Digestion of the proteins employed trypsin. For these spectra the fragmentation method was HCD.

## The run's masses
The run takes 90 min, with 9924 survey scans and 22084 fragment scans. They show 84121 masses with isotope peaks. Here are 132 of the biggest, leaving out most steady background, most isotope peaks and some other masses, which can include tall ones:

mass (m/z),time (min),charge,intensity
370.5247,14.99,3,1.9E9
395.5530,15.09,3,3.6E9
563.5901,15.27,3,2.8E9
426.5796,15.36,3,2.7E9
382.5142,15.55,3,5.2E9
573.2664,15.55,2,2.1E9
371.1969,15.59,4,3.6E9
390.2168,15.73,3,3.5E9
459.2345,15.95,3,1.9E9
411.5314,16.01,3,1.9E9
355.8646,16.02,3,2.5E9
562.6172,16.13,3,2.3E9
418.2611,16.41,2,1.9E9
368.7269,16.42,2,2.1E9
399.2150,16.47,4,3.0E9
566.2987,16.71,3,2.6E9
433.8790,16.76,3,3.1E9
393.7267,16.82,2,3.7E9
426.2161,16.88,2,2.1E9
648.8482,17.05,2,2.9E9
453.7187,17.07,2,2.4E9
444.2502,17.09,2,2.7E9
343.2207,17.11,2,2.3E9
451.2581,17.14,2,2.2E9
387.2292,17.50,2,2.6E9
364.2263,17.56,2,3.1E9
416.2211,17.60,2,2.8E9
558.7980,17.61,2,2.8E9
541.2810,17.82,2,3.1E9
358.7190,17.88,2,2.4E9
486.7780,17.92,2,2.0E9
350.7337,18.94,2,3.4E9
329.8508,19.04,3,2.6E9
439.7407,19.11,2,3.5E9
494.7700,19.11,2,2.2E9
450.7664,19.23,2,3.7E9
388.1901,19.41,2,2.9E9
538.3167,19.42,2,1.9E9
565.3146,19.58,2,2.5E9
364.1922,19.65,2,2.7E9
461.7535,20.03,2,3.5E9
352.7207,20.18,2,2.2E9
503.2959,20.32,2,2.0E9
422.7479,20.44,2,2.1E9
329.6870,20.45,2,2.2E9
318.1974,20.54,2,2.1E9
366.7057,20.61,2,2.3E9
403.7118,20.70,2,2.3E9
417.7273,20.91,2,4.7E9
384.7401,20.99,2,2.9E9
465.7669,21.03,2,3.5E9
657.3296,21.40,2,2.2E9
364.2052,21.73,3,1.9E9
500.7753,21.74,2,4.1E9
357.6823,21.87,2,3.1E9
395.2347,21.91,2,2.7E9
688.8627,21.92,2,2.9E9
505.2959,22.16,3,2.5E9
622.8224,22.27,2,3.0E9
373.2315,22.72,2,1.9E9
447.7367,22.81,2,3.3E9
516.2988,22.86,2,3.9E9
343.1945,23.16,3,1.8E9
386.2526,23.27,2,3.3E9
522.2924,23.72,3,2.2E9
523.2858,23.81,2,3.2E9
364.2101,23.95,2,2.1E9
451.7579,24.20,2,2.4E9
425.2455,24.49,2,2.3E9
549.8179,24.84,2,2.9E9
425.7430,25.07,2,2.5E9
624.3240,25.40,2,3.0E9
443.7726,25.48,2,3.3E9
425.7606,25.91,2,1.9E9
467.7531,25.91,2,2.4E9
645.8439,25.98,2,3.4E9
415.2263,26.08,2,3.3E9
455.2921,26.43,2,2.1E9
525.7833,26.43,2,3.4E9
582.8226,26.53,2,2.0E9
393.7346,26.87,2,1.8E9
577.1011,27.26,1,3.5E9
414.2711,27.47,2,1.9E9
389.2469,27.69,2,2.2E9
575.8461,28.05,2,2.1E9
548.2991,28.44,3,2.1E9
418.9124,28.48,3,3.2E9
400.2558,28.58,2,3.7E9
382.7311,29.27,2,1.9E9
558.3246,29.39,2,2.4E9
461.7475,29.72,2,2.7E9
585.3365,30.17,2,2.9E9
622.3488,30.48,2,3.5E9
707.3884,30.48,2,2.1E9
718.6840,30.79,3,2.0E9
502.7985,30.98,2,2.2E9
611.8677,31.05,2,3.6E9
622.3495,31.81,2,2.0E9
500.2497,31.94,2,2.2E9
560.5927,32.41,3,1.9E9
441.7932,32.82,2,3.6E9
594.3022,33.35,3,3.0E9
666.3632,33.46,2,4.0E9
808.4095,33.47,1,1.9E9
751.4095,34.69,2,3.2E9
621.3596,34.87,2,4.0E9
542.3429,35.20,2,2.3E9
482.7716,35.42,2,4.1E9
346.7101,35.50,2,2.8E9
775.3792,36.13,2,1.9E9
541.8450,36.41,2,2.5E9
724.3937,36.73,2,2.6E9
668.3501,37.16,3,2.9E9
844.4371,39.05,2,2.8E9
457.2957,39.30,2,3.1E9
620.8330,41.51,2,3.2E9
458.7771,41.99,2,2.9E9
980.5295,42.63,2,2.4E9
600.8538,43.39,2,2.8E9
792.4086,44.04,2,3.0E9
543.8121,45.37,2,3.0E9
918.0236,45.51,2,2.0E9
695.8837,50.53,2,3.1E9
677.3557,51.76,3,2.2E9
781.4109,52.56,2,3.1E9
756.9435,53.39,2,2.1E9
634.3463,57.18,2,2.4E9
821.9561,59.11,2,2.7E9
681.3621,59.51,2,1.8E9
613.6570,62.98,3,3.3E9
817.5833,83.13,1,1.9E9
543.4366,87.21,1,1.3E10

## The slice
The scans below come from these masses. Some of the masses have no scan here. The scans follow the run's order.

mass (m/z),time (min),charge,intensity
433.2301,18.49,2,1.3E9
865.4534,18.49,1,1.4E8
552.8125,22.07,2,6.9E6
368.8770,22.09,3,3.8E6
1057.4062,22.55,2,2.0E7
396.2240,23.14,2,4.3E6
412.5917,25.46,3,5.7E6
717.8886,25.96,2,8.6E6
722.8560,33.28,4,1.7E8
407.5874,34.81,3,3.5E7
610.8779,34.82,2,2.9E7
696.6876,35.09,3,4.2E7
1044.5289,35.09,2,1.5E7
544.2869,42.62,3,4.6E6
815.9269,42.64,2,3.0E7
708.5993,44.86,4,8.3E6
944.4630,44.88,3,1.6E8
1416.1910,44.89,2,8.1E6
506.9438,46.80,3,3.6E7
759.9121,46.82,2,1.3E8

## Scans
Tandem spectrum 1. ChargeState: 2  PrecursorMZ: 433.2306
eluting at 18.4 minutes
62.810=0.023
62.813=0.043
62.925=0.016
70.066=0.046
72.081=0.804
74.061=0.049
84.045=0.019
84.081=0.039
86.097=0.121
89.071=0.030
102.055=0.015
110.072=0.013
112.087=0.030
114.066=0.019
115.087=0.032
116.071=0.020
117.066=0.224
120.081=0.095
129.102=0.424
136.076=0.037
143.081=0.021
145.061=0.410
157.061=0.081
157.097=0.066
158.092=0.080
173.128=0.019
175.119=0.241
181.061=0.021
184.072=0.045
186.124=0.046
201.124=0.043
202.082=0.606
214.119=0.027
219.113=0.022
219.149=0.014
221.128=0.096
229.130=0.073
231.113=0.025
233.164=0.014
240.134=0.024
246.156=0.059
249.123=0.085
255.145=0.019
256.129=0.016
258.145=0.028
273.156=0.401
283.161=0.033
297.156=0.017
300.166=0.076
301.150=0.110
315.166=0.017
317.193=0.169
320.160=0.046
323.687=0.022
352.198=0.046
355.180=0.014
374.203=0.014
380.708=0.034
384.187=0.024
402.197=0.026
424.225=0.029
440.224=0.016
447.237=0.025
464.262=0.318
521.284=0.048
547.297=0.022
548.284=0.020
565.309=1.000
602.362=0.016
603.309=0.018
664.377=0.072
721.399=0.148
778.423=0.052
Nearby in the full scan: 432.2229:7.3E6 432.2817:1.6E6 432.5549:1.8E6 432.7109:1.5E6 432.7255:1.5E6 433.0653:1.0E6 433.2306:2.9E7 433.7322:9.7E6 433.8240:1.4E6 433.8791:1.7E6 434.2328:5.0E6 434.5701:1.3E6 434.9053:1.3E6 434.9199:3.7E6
Peptide: SGGVTFAAR (very high)
What each peak is:
* 72.081 = immonium V
* 74.061 = immonium T
* 112.087 = immonium R-NH3
* 115.087 = int(AA-CO)
* 117.066 = a2
* 120.081 = immonium F
* 129.102 = int(GV-CO)
* 143.081 = int(AA)
* 145.061 = b2
* 157.097 = int(GV)
* 158.092 = y1-NH3
* 173.128 = int(VT-CO)
* 175.119 = y1
* 184.072 = b3-H2O
* 201.124 = int(VT)
* 202.082 = b3
* 214.119 = int(GGV)
* 219.113 = int(FA)
* 221.128 = int(TF-CO)
* 229.130 = y2-NH3
* 231.113 = int(TF-H2O)
* 240.134 = int(GVT-H2O)
* 246.156 = y2
* 249.123 = int(TF)
* 258.145 = int(GVT)
* 273.156 = a4
* 283.161 = y5++
* 300.166 = y3-NH3
* 301.150 = b4
* 315.166 = int(GGVT)
* 317.193 = y3
* 320.160 = int(TFA)
* 323.687 = y6-H2O++
* 352.198 = y7-H2O++
* 374.203 = a5
* 380.708 = y8-H2O++
* 384.187 = b5-H2O
* 402.197 = b5
* 424.225 = p-H2O++
* 447.237 = y4-NH3
* 464.262 = y4
* 547.297 = y5-H2O
* 548.284 = y5-NH3
* 565.309 = y5
* 664.377 = y6
* 721.399 = y7
* 778.423 = y8

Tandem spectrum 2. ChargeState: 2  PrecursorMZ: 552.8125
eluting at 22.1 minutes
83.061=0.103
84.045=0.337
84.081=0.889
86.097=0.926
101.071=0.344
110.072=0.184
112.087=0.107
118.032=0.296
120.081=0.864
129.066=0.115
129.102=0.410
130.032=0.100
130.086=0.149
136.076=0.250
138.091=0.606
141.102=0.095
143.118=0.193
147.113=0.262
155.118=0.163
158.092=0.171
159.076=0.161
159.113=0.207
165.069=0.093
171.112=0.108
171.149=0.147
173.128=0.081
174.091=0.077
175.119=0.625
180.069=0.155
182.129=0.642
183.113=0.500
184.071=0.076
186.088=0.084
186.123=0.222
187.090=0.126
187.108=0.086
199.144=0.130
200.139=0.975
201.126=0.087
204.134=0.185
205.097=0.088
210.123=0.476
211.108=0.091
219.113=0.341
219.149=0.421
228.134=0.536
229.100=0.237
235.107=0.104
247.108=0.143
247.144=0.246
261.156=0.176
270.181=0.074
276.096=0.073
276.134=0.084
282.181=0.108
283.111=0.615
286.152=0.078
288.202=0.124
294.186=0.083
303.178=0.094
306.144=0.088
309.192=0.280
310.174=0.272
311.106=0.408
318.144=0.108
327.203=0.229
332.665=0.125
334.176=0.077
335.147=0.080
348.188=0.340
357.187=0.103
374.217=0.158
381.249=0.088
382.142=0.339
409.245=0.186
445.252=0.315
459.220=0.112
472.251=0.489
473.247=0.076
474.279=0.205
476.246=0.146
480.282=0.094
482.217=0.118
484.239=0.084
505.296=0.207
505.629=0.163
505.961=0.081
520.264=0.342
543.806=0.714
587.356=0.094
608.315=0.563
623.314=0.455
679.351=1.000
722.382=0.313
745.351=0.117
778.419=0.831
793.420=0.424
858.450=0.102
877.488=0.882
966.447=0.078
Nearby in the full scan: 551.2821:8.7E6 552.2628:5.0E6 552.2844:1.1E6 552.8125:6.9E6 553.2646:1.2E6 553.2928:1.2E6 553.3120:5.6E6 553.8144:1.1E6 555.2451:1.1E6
Peptide: QVVVAYAAGAR (very high)
What each peak is:
* 84.045 = immonium Q-NH3
* 101.071 = a1
* 112.087 = immonium R-NH3
* 136.076 = immonium Y
* 158.092 = y1-NH3
* 175.119 = y1
* 200.139 = a2
* 210.123 = b2-H2O
* 211.108 = b2-NH3
* 228.134 = b2
* 270.181 = int(VVA)
* 286.152 = y3-NH3
* 303.178 = y3
* 306.144 = int(AYA)
* 309.192 = b3-H2O
* 310.174 = b3-NH3
* 327.203 = b3
* 334.176 = int(VAY)
* 357.187 = y4-NH3
* 374.217 = y4
* 409.245 = b4-NH3
* 445.252 = y5
* 480.282 = b5-NH3
* 543.806 = p-H2O++
* 608.315 = y6
* 679.351 = y7
* 778.419 = y8
* 877.488 = y9

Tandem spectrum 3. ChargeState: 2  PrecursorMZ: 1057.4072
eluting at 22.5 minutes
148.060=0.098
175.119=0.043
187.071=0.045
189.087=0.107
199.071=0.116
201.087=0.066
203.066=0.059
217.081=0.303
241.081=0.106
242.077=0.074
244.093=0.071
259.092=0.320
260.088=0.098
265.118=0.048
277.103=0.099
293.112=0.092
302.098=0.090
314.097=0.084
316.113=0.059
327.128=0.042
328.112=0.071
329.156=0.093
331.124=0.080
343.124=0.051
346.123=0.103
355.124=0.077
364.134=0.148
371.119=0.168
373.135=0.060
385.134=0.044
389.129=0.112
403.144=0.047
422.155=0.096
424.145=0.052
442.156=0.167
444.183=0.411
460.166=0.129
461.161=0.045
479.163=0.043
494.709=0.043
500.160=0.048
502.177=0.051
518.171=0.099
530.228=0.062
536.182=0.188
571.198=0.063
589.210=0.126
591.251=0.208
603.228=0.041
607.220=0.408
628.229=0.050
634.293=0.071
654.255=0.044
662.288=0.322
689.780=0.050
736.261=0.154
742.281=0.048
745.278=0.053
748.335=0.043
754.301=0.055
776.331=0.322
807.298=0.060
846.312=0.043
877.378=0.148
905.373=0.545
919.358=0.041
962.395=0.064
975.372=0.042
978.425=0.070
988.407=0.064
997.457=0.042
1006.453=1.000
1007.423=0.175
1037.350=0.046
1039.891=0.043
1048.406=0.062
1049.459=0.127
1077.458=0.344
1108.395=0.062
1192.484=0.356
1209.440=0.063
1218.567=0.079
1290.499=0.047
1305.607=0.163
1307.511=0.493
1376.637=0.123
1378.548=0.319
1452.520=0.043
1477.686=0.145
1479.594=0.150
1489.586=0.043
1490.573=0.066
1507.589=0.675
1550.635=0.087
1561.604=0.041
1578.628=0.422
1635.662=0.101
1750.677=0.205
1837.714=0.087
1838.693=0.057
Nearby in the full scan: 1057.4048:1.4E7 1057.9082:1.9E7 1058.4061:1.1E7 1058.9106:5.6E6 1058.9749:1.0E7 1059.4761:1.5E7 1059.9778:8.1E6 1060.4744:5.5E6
Peptide: RD[+57.0215]DFANETADDAEAGDSEE (low) / [+57.0215]-RDDFANETADDAEAGDSEE (very low) / RDD[+57.0215]FANETADDAEAGDSEE (very low)
The site of the modification is ambiguous.
What each peak is for the leading candidate:
* 148.060 = y1
* 187.071 = int(AD)
* 189.087 = int(SE-CO)
* 199.071 = int(SE-H2O)
* 201.087 = int(AE)
* 203.066 = int(DS)
* 217.081 = int(SE)
* 242.077 = int(GDS-H2O)
* 244.093 = int(NE)
* 259.092 = y2-H2O
* 260.088 = int(GDS)
* 277.103 = y2
* 302.098 = int(ADD)
* 316.113 = int(DAE)
* 329.156 = b2
* 331.124 = int(AGDS)
* 346.123 = y3-H2O
* 364.134 = y3
* 373.135 = int(ADDA)
* 389.129 = int(GDSE)
* 403.144 = int(TADD)
* 444.183 = b3
* 479.163 = y4
* 518.171 = y5-H2O
* 530.228 = b9-H2O++
* 536.182 = y5
* 589.210 = y6-H2O
* 591.251 = b4
* 607.220 = y6
* 634.293 = a5
* 654.255 = b11++
* 662.288 = b5
* 689.780 = b12++
* 736.261 = y7
* 748.335 = a6
* 754.301 = b13++
* 776.331 = b6
* 807.298 = y8
* 877.378 = a7
* 905.373 = b7
* 919.358 = b17++
* 975.372 = b18-NH3++
* 988.407 = b8-H2O
* 1037.350 = y10
* 1048.406 = p-H2O++
* 1049.459 = a9
* 1077.458 = b9
* 1108.395 = y11
* 1192.484 = b10
* 1209.440 = y12
* 1307.511 = b11
* 1378.548 = b12
* 1452.520 = y14
* 1479.594 = a13
* 1489.586 = b13-H2O
* 1490.573 = b13-NH3
* 1507.589 = b13
* 1550.635 = a14
* 1561.604 = b14-NH3
* 1578.628 = b14
* 1635.662 = b15
* 1750.677 = b16
* 1837.714 = b17

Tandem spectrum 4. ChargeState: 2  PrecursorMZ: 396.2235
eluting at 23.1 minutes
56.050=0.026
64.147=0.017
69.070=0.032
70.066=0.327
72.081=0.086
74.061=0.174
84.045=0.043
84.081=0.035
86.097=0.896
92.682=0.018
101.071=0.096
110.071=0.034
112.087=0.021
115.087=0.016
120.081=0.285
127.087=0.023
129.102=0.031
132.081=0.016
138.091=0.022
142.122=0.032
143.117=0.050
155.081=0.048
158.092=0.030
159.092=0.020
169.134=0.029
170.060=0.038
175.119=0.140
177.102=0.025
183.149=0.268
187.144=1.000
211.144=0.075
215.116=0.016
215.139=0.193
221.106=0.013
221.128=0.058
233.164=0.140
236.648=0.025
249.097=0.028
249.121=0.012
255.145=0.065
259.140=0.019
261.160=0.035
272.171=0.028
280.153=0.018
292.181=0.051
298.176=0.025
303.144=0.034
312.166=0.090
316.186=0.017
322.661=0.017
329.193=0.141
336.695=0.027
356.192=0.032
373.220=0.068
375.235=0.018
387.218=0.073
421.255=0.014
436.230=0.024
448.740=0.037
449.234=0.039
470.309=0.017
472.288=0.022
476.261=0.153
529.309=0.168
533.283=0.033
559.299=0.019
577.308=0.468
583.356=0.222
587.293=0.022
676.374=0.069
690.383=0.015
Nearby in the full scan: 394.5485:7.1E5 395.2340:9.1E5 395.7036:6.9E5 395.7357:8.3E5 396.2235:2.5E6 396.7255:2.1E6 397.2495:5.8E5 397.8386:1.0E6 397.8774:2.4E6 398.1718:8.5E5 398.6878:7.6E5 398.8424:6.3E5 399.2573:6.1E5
Peptide: TLTFGPR (very high)
What each peak is:
* 70.066 = immonium P
* 74.061 = a1
* 86.097 = immonium L/I
* 112.087 = immonium R-NH3
* 120.081 = immonium F
* 127.087 = int(GP-CO)
* 155.081 = int(GP)
* 158.092 = y1-NH3
* 175.119 = y1
* 187.144 = a2
* 215.139 = b2
* 221.128 = int(TF-CO)
* 249.121 = int(TF)
* 255.145 = y2-NH3
* 272.171 = y2
* 280.153 = y5-H2O++
* 298.176 = b3-H2O
* 312.166 = y3-NH3
* 316.186 = b3
* 329.193 = y3
* 336.695 = y6-H2O++
* 387.218 = p-H2O++
* 476.261 = y4
* 559.299 = y5-H2O
* 577.308 = y5

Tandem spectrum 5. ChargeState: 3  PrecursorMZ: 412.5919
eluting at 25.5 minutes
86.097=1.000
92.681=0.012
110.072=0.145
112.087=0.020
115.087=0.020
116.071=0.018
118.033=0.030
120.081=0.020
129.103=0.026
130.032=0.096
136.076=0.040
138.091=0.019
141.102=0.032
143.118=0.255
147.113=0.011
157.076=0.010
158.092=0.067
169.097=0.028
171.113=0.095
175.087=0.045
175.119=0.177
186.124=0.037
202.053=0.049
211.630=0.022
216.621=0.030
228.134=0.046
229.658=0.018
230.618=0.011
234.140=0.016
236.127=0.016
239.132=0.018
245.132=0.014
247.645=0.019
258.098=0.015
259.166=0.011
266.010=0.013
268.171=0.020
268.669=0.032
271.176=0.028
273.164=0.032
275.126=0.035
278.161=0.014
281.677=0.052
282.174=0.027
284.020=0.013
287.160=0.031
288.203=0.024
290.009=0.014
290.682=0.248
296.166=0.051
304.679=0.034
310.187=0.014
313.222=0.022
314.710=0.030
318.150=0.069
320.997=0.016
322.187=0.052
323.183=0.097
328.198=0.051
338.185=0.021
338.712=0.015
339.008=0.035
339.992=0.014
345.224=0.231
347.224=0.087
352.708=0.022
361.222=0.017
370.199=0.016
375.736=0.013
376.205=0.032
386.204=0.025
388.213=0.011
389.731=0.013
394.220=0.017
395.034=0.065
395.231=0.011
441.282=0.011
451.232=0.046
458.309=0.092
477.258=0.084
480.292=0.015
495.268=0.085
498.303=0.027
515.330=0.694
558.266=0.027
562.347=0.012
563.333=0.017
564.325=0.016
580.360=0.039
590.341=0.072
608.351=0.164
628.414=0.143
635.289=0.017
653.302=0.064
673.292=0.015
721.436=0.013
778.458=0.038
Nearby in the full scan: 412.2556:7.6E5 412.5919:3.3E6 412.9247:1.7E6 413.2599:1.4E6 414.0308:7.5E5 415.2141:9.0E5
Peptide: [+57.0215]-HKATLLGLGLR (low) / H[+57.0215]KATLLGLGLR (very low) / HK[+57.0215]ATLLGLGLR (very low)
The site of the modification is ambiguous.
What each peak is for the leading candidate:
* 86.097 = immonium L/I
* 110.072 = immonium H
* 112.087 = immonium R-NH3
* 143.118 = int(LG-CO)
* 158.092 = y1-NH3
* 171.113 = int(LG)
* 175.119 = y1
* 228.134 = int(GLG)
* 229.658 = y4++
* 239.132 = b4-H2O++
* 271.176 = y2-NH3
* 288.203 = y2
* 296.166 = b5-NH3++
* 304.679 = b5++
* 314.710 = y6++
* 323.183 = b2
* 328.198 = y3-NH3
* 345.224 = y3
* 352.708 = b6-NH3++
* 361.222 = b6++
* 376.205 = b3-H2O
* 389.731 = b7++
* 394.220 = b3
* 441.282 = y4-NH3
* 458.309 = y4
* 477.258 = b4-H2O
* 495.268 = b4
* 498.303 = y5-NH3
* 515.330 = y5
* 580.360 = a5
* 590.341 = b5-H2O
* 608.351 = b5
* 628.414 = y6
* 721.436 = b6
* 778.458 = b7

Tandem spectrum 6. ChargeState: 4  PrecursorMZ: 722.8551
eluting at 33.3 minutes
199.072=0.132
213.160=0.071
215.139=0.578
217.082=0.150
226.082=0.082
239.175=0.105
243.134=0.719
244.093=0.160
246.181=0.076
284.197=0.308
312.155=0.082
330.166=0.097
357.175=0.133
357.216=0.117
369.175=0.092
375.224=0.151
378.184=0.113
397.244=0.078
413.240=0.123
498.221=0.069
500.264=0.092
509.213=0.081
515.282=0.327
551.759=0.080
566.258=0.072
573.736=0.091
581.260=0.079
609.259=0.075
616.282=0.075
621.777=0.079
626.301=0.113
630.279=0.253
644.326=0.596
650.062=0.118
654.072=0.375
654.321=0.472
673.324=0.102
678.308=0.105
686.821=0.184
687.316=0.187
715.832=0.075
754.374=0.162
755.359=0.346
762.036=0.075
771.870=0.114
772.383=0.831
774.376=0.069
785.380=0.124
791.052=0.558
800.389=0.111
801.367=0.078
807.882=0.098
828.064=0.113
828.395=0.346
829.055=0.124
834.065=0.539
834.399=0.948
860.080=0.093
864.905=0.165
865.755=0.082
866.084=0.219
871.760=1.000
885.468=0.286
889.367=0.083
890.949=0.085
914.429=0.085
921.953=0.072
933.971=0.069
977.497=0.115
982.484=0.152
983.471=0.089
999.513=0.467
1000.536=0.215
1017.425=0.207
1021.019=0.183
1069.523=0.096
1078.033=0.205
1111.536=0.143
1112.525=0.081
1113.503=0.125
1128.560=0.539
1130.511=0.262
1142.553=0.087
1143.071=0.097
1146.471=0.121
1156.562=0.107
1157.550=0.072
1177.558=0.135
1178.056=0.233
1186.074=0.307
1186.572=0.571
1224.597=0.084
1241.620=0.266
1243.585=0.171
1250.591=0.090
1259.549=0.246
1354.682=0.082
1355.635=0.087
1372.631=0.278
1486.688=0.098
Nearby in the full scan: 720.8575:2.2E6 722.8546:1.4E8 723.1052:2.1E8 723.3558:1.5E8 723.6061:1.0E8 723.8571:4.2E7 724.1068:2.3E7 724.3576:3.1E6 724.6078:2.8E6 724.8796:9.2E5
Peptide: no confident match

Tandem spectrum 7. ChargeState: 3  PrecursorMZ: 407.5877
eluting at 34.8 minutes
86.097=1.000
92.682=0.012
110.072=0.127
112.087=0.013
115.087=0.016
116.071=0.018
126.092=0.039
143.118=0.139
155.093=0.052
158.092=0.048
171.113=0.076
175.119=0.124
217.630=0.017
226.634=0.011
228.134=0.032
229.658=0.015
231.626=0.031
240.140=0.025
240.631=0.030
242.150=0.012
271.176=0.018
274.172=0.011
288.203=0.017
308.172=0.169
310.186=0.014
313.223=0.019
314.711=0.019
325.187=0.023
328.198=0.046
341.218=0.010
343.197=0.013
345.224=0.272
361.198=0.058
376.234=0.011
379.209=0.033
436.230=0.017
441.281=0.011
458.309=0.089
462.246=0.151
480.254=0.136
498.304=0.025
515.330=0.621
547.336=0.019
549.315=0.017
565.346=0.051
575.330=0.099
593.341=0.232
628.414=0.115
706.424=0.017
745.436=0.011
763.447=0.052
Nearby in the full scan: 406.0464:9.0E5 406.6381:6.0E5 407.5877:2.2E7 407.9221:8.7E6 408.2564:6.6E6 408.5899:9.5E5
Peptide: HK[+42.0106]ATLLGLGLR (high)
What each peak is:
* 86.097 = immonium L/I
* 110.072 = immonium H
* 112.087 = immonium R-NH3
* 126.092 = immonium K(ac)-NH3
* 143.118 = immonium K(ac)
* 158.092 = y1-NH3
* 171.113 = int(LG)
* 175.119 = y1
* 228.134 = int(GLG)
* 229.658 = y4++
* 231.626 = b4-H2O++
* 240.631 = b4++
* 242.150 = int(K[+42.0106]A)
* 271.176 = y2-NH3
* 288.203 = y2
* 308.172 = b2
* 314.711 = y6++
* 325.187 = int(K[+42.0106]AT-H2O)
* 328.198 = y3-NH3
* 341.218 = int(LGLG)
* 343.197 = int(K[+42.0106]AT)
* 345.224 = y3
* 361.198 = b3-H2O
* 379.209 = b3
* 441.281 = y4-NH3
* 458.309 = y4
* 462.246 = b4-H2O
* 480.254 = b4
* 498.304 = y5-NH3
* 515.330 = y5
* 565.346 = a5
* 575.330 = b5-H2O
* 593.341 = b5
* 628.414 = y6
* 706.424 = b6
* 745.436 = b7-H2O
* 763.447 = b7

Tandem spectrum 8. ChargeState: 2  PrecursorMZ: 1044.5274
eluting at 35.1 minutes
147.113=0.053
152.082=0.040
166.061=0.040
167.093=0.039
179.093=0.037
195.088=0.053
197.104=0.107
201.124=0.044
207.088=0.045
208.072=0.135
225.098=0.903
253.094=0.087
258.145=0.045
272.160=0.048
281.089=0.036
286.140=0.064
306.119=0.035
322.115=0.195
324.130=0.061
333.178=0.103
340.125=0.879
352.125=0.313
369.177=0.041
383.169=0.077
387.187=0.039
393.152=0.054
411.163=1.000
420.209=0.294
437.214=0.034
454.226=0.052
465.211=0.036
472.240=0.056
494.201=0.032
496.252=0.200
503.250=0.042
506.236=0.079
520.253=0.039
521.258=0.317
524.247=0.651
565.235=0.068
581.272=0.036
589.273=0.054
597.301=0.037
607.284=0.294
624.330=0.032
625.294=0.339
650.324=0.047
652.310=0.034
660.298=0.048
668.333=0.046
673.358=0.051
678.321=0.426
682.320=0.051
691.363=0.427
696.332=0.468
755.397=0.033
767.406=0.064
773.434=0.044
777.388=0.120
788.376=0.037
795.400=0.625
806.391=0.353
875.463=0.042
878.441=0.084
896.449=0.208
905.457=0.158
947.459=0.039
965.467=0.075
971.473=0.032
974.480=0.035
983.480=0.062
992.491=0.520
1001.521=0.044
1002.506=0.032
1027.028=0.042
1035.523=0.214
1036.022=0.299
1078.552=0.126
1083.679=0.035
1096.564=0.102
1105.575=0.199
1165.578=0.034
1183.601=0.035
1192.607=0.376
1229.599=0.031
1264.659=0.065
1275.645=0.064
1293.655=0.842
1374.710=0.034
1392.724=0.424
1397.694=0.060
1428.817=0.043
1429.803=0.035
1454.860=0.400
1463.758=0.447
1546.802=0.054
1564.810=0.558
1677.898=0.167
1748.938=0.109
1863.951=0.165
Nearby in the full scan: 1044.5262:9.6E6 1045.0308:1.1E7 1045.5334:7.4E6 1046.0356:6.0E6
Peptide: SHDALTAVTSLSVDK[+42.0106]TSGEK (high)
What each peak is:
* 147.113 = y1
* 197.104 = a2
* 201.124 = int(VT)
* 207.088 = b2-H2O
* 225.098 = b2
* 253.094 = int(HD)
* 258.145 = y2-H2O
* 272.160 = int(K[+42.0106]T)
* 286.140 = int(DK[+42.0106])
* 322.115 = b3-H2O
* 324.130 = int(HDA)
* 333.178 = y3
* 340.125 = b3
* 369.177 = int(DK[+42.0106]T-H2O)
* 383.169 = a4
* 387.187 = int(DK[+42.0106]T)
* 393.152 = b4-H2O
* 411.163 = b4
* 420.209 = y4
* 437.214 = int(HDAL)
* 472.240 = int(SVDK[+42.0106])
* 496.252 = a5
* 503.250 = y5-H2O
* 506.236 = b5-H2O
* 521.258 = y5
* 524.247 = b5
* 597.301 = a6
* 607.284 = b6-H2O
* 625.294 = b6
* 668.333 = a7
* 673.358 = y6-H2O
* 678.321 = b7-H2O
* 691.363 = y6
* 696.332 = b7
* 767.406 = a8
* 777.388 = b8-H2O
* 788.376 = y7-H2O
* 795.400 = b8
* 806.391 = y7
* 878.441 = b17++
* 896.449 = b9
* 905.457 = y8
* 965.467 = b10-H2O
* 971.473 = b19++
* 974.480 = y9-H2O
* 983.480 = b10
* 992.491 = y9
* 1035.523 = p-H2O++
* 1036.022 = p-NH3++
* 1078.552 = b11-H2O
* 1096.564 = b11
* 1105.575 = y10
* 1165.578 = b12-H2O
* 1183.601 = b12
* 1192.607 = y11
* 1264.659 = b13-H2O
* 1275.645 = y12-H2O
* 1293.655 = y12
* 1374.710 = y13-H2O
* 1392.724 = y13
* 1397.694 = b14
* 1463.758 = y14
* 1546.802 = y15-H2O
* 1564.810 = y15
* 1677.898 = y16
* 1748.938 = y17
* 1863.951 = y18

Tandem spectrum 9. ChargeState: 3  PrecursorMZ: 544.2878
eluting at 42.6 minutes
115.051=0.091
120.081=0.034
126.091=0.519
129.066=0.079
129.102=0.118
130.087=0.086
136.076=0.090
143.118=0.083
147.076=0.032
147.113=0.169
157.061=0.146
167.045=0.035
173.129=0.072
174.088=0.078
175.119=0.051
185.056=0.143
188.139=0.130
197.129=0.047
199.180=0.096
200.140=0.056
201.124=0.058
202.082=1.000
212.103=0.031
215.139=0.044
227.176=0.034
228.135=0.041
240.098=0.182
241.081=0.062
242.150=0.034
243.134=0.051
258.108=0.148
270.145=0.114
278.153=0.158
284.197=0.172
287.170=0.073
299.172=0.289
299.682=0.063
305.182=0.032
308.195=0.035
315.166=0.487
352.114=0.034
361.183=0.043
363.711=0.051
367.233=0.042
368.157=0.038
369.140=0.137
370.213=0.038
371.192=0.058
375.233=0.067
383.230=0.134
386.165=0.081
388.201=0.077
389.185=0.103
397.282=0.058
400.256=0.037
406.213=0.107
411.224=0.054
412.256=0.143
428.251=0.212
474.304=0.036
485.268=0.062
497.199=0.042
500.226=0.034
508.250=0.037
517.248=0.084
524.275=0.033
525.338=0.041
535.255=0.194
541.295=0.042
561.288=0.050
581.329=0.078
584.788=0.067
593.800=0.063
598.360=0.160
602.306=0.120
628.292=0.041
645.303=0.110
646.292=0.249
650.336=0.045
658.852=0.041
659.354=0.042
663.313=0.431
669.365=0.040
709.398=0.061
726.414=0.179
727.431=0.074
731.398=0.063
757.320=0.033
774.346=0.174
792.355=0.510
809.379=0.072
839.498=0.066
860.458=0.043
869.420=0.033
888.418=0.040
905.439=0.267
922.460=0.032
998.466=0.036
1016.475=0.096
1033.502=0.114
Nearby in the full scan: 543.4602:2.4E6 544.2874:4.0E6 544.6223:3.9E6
Peptide: SNIIK[+42.0106]QIEQEQMK (very high)
What each peak is:
* 126.091 = immonium K(ac)-NH3
* 129.102 = y1-H2O
* 130.087 = y1-NH3
* 143.118 = immonium K(ac)
* 147.113 = y1
* 174.088 = a2
* 185.056 = b2-NH3
* 199.180 = int(II-CO)
* 200.140 = int(NI-CO)
* 202.082 = b2
* 215.139 = int(IE-CO)
* 227.176 = int(II)
* 228.135 = int(NI)
* 240.098 = int(EQ-H2O)
* 242.150 = int(QI)
* 243.134 = int(IE)
* 258.108 = int(EQ)
* 278.153 = y2
* 284.197 = int(IK[+42.0106])
* 287.170 = a3
* 299.172 = int(K[+42.0106]Q)
* 299.682 = b5++
* 315.166 = b3
* 363.711 = b6++
* 368.157 = int(QEQ-H2O)
* 371.192 = int(QIE)
* 386.165 = int(QEQ)
* 388.201 = y3-H2O
* 389.185 = y3-NH3
* 397.282 = int(IIK[+42.0106])
* 400.256 = a4
* 406.213 = y3
* 411.224 = b4-NH3
* 412.256 = int(IK[+42.0106]Q)
* 428.251 = b4
* 508.250 = y8-H2O++
* 517.248 = y8++
* 525.338 = int(IIK[+42.0106]Q)
* 535.255 = y4
* 541.295 = int(K[+42.0106]QIE)
* 581.329 = b5-NH3
* 598.360 = b5
* 602.306 = y9++
* 645.303 = y5-H2O
* 646.292 = y5-NH3
* 650.336 = y10-NH3++
* 658.852 = y10++
* 659.354 = y10++ isotope
* 663.313 = y5
* 726.414 = b6
* 774.346 = y6-H2O
* 792.355 = y6
* 839.498 = b7
* 888.418 = y7-NH3
* 905.439 = y7
* 1016.475 = y8-NH3
* 1033.502 = y8

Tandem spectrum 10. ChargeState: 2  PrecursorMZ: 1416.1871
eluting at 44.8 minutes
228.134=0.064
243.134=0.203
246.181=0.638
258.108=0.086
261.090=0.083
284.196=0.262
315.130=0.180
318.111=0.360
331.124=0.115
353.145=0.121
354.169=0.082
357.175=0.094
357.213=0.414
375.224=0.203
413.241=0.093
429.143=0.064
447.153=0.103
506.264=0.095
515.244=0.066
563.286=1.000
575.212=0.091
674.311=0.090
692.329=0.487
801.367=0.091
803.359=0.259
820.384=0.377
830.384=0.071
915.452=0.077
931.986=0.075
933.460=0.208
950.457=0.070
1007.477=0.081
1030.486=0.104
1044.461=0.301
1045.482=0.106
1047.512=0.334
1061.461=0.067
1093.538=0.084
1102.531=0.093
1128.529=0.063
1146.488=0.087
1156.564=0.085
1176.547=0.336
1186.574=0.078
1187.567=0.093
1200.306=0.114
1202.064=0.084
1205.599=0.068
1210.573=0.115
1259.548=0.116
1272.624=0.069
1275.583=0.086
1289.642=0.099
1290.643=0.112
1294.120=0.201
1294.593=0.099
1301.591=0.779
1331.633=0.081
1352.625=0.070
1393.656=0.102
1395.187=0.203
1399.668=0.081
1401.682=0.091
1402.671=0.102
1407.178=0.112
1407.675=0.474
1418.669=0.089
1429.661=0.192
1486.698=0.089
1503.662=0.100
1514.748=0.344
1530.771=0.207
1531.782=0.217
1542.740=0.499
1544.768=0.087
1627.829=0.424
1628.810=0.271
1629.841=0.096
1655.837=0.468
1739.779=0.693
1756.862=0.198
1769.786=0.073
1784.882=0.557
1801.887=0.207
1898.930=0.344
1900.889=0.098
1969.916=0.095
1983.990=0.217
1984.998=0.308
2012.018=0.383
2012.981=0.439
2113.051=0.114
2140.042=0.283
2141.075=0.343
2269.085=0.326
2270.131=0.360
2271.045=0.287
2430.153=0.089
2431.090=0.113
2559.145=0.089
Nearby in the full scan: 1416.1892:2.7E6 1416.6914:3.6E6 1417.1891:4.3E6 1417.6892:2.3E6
Peptide: AVIESENSAERDQLLENLQEGMEVK (very high)
What each peak is:
* 228.134 = int(NL)
* 243.134 = int(IE)
* 246.181 = y2
* 258.108 = int(QE)
* 261.090 = int(ME)
* 284.196 = b3
* 315.130 = int(QEG)
* 318.111 = int(EGM)
* 331.124 = int(SEN)
* 357.175 = int(DQL)
* 357.213 = y3-H2O
* 375.224 = y3
* 413.241 = b4
* 447.153 = int(EGME)
* 506.264 = y4
* 563.286 = y5
* 674.311 = y6-H2O
* 692.329 = y6
* 803.359 = y7-NH3
* 820.384 = y7
* 830.384 = b8
* 915.452 = y8-H2O
* 933.460 = y8
* 1030.486 = b10
* 1047.512 = y9
* 1093.538 = y19-NH3++
* 1176.547 = y10
* 1186.574 = b11
* 1187.567 = b11 isotope
* 1272.624 = y11-NH3
* 1289.642 = y11
* 1290.643 = y11 isotope
* 1301.591 = b12
* 1407.178 = p-H2O++
* 1407.675 = p-NH3++
* 1429.661 = b13
* 1514.748 = a14
* 1530.771 = y13
* 1531.782 = y13 isotope
* 1542.740 = b14
* 1627.829 = y14-H2O
* 1628.810 = y14-NH3
* 1655.837 = b15
* 1756.862 = a16
* 1784.882 = b16
* 1801.887 = y15
* 1898.930 = b17
* 1983.990 = y17-H2O
* 1984.998 = y17-NH3
* 2012.018 = b18
* 2140.042 = b19
* 2269.085 = b20

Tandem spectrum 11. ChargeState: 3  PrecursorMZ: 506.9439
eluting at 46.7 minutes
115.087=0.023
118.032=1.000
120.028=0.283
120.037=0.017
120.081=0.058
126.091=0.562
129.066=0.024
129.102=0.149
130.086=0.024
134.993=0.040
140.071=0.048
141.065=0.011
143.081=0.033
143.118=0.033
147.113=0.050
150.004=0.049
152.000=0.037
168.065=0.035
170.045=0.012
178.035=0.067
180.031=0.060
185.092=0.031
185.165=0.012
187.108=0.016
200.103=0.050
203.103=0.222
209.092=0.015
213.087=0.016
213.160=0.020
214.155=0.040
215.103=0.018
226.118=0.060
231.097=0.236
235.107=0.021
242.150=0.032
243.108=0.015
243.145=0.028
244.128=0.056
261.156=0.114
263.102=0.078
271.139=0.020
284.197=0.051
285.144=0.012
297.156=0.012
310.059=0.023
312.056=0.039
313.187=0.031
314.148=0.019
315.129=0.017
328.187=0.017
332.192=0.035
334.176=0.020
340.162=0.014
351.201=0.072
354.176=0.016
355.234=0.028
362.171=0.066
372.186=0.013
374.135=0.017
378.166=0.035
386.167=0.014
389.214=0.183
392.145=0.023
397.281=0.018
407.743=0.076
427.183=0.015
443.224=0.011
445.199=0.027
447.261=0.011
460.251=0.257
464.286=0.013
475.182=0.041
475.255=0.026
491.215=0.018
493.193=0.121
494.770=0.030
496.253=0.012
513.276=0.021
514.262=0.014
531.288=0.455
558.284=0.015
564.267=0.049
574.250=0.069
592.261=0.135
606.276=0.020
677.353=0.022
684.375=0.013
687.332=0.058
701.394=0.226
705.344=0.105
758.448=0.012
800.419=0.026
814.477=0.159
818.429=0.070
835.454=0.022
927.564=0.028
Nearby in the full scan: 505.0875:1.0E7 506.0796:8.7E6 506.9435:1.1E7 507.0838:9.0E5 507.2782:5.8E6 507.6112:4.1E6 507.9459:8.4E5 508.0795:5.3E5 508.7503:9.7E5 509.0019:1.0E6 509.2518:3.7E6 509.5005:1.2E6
Peptide: TEFDVILK[+42.0106]AAGANK (high)
What each peak is:
* 115.087 = int(AA-CO)
* 120.081 = immonium F
* 126.091 = immonium K(ac)-NH3
* 129.066 = int(AG)
* 129.102 = y1-H2O
* 130.086 = y1-NH3
* 143.081 = int(AA)
* 143.118 = immonium K(ac)
* 147.113 = y1
* 185.165 = int(VI-CO)
* 187.108 = int(DV-CO)
* 200.103 = int(AAG)
* 203.103 = a2
* 213.087 = b2-H2O
* 213.160 = int(VI)
* 214.155 = int(K[+42.0106]A-CO)
* 215.103 = int(DV)
* 231.097 = b2
* 235.107 = int(FD-CO)
* 242.150 = int(K[+42.0106]A)
* 243.108 = int(GAN)
* 243.145 = y2-H2O
* 244.128 = y2-NH3
* 261.156 = y2
* 263.102 = int(FD)
* 271.139 = int(AAGA)
* 284.197 = int(LK[+42.0106])
* 313.187 = int(K[+42.0106]AA)
* 314.148 = int(AGAN)
* 328.187 = int(DVI)
* 332.192 = y3
* 351.201 = y7++
* 355.234 = int(LK[+42.0106]A)
* 362.171 = int(FDV)
* 372.186 = y4-NH3
* 374.135 = int(EFD-H2O)
* 378.166 = b3
* 389.214 = y4
* 392.145 = int(EFD)
* 397.281 = int(ILK[+42.0106])
* 407.743 = y8++
* 443.224 = y5-NH3
* 460.251 = y5
* 464.286 = y9++
* 475.182 = b4-H2O
* 475.255 = int(FDVI)
* 491.215 = int(EFDV)
* 493.193 = b4
* 494.770 = b8++
* 514.262 = y6-NH3
* 531.288 = y6
* 564.267 = a5
* 574.250 = b5-H2O
* 592.261 = b5
* 677.353 = a6
* 687.332 = b6-H2O
* 701.394 = y7
* 705.344 = b6
* 800.419 = b7-H2O
* 814.477 = y8
* 818.429 = b7
* 927.564 = y9

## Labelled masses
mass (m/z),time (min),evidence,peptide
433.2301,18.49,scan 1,SGGVTFAAR
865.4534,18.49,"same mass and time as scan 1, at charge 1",SGGVTFAAR
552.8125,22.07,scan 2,QVVVAYAAGAR
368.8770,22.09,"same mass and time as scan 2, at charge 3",QVVVAYAAGAR
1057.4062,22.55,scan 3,RD[+57.0215]DFANETADDAEAGDSEE (only a guess)
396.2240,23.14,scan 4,TLTFGPR
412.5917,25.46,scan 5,[+57.0215]-HKATLLGLGLR (only a guess)
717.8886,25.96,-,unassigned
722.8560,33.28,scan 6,unassigned
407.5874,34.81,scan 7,HK[+42.0106]ATLLGLGLR
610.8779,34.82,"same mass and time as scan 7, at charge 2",HK[+42.0106]ATLLGLGLR
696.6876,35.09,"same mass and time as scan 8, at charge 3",SHDALTAVTSLSVDK[+42.0106]TSGEK
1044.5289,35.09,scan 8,SHDALTAVTSLSVDK[+42.0106]TSGEK
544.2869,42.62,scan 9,SNIIK[+42.0106]QIEQEQMK
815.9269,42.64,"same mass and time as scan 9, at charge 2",SNIIK[+42.0106]QIEQEQMK
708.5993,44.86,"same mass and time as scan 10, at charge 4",AVIESENSAERDQLLENLQEGMEVK
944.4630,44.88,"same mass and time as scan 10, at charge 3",AVIESENSAERDQLLENLQEGMEVK
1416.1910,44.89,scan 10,AVIESENSAERDQLLENLQEGMEVK
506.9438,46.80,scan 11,TEFDVILK[+42.0106]AAGANK
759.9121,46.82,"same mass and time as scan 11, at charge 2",TEFDVILK[+42.0106]AAGANK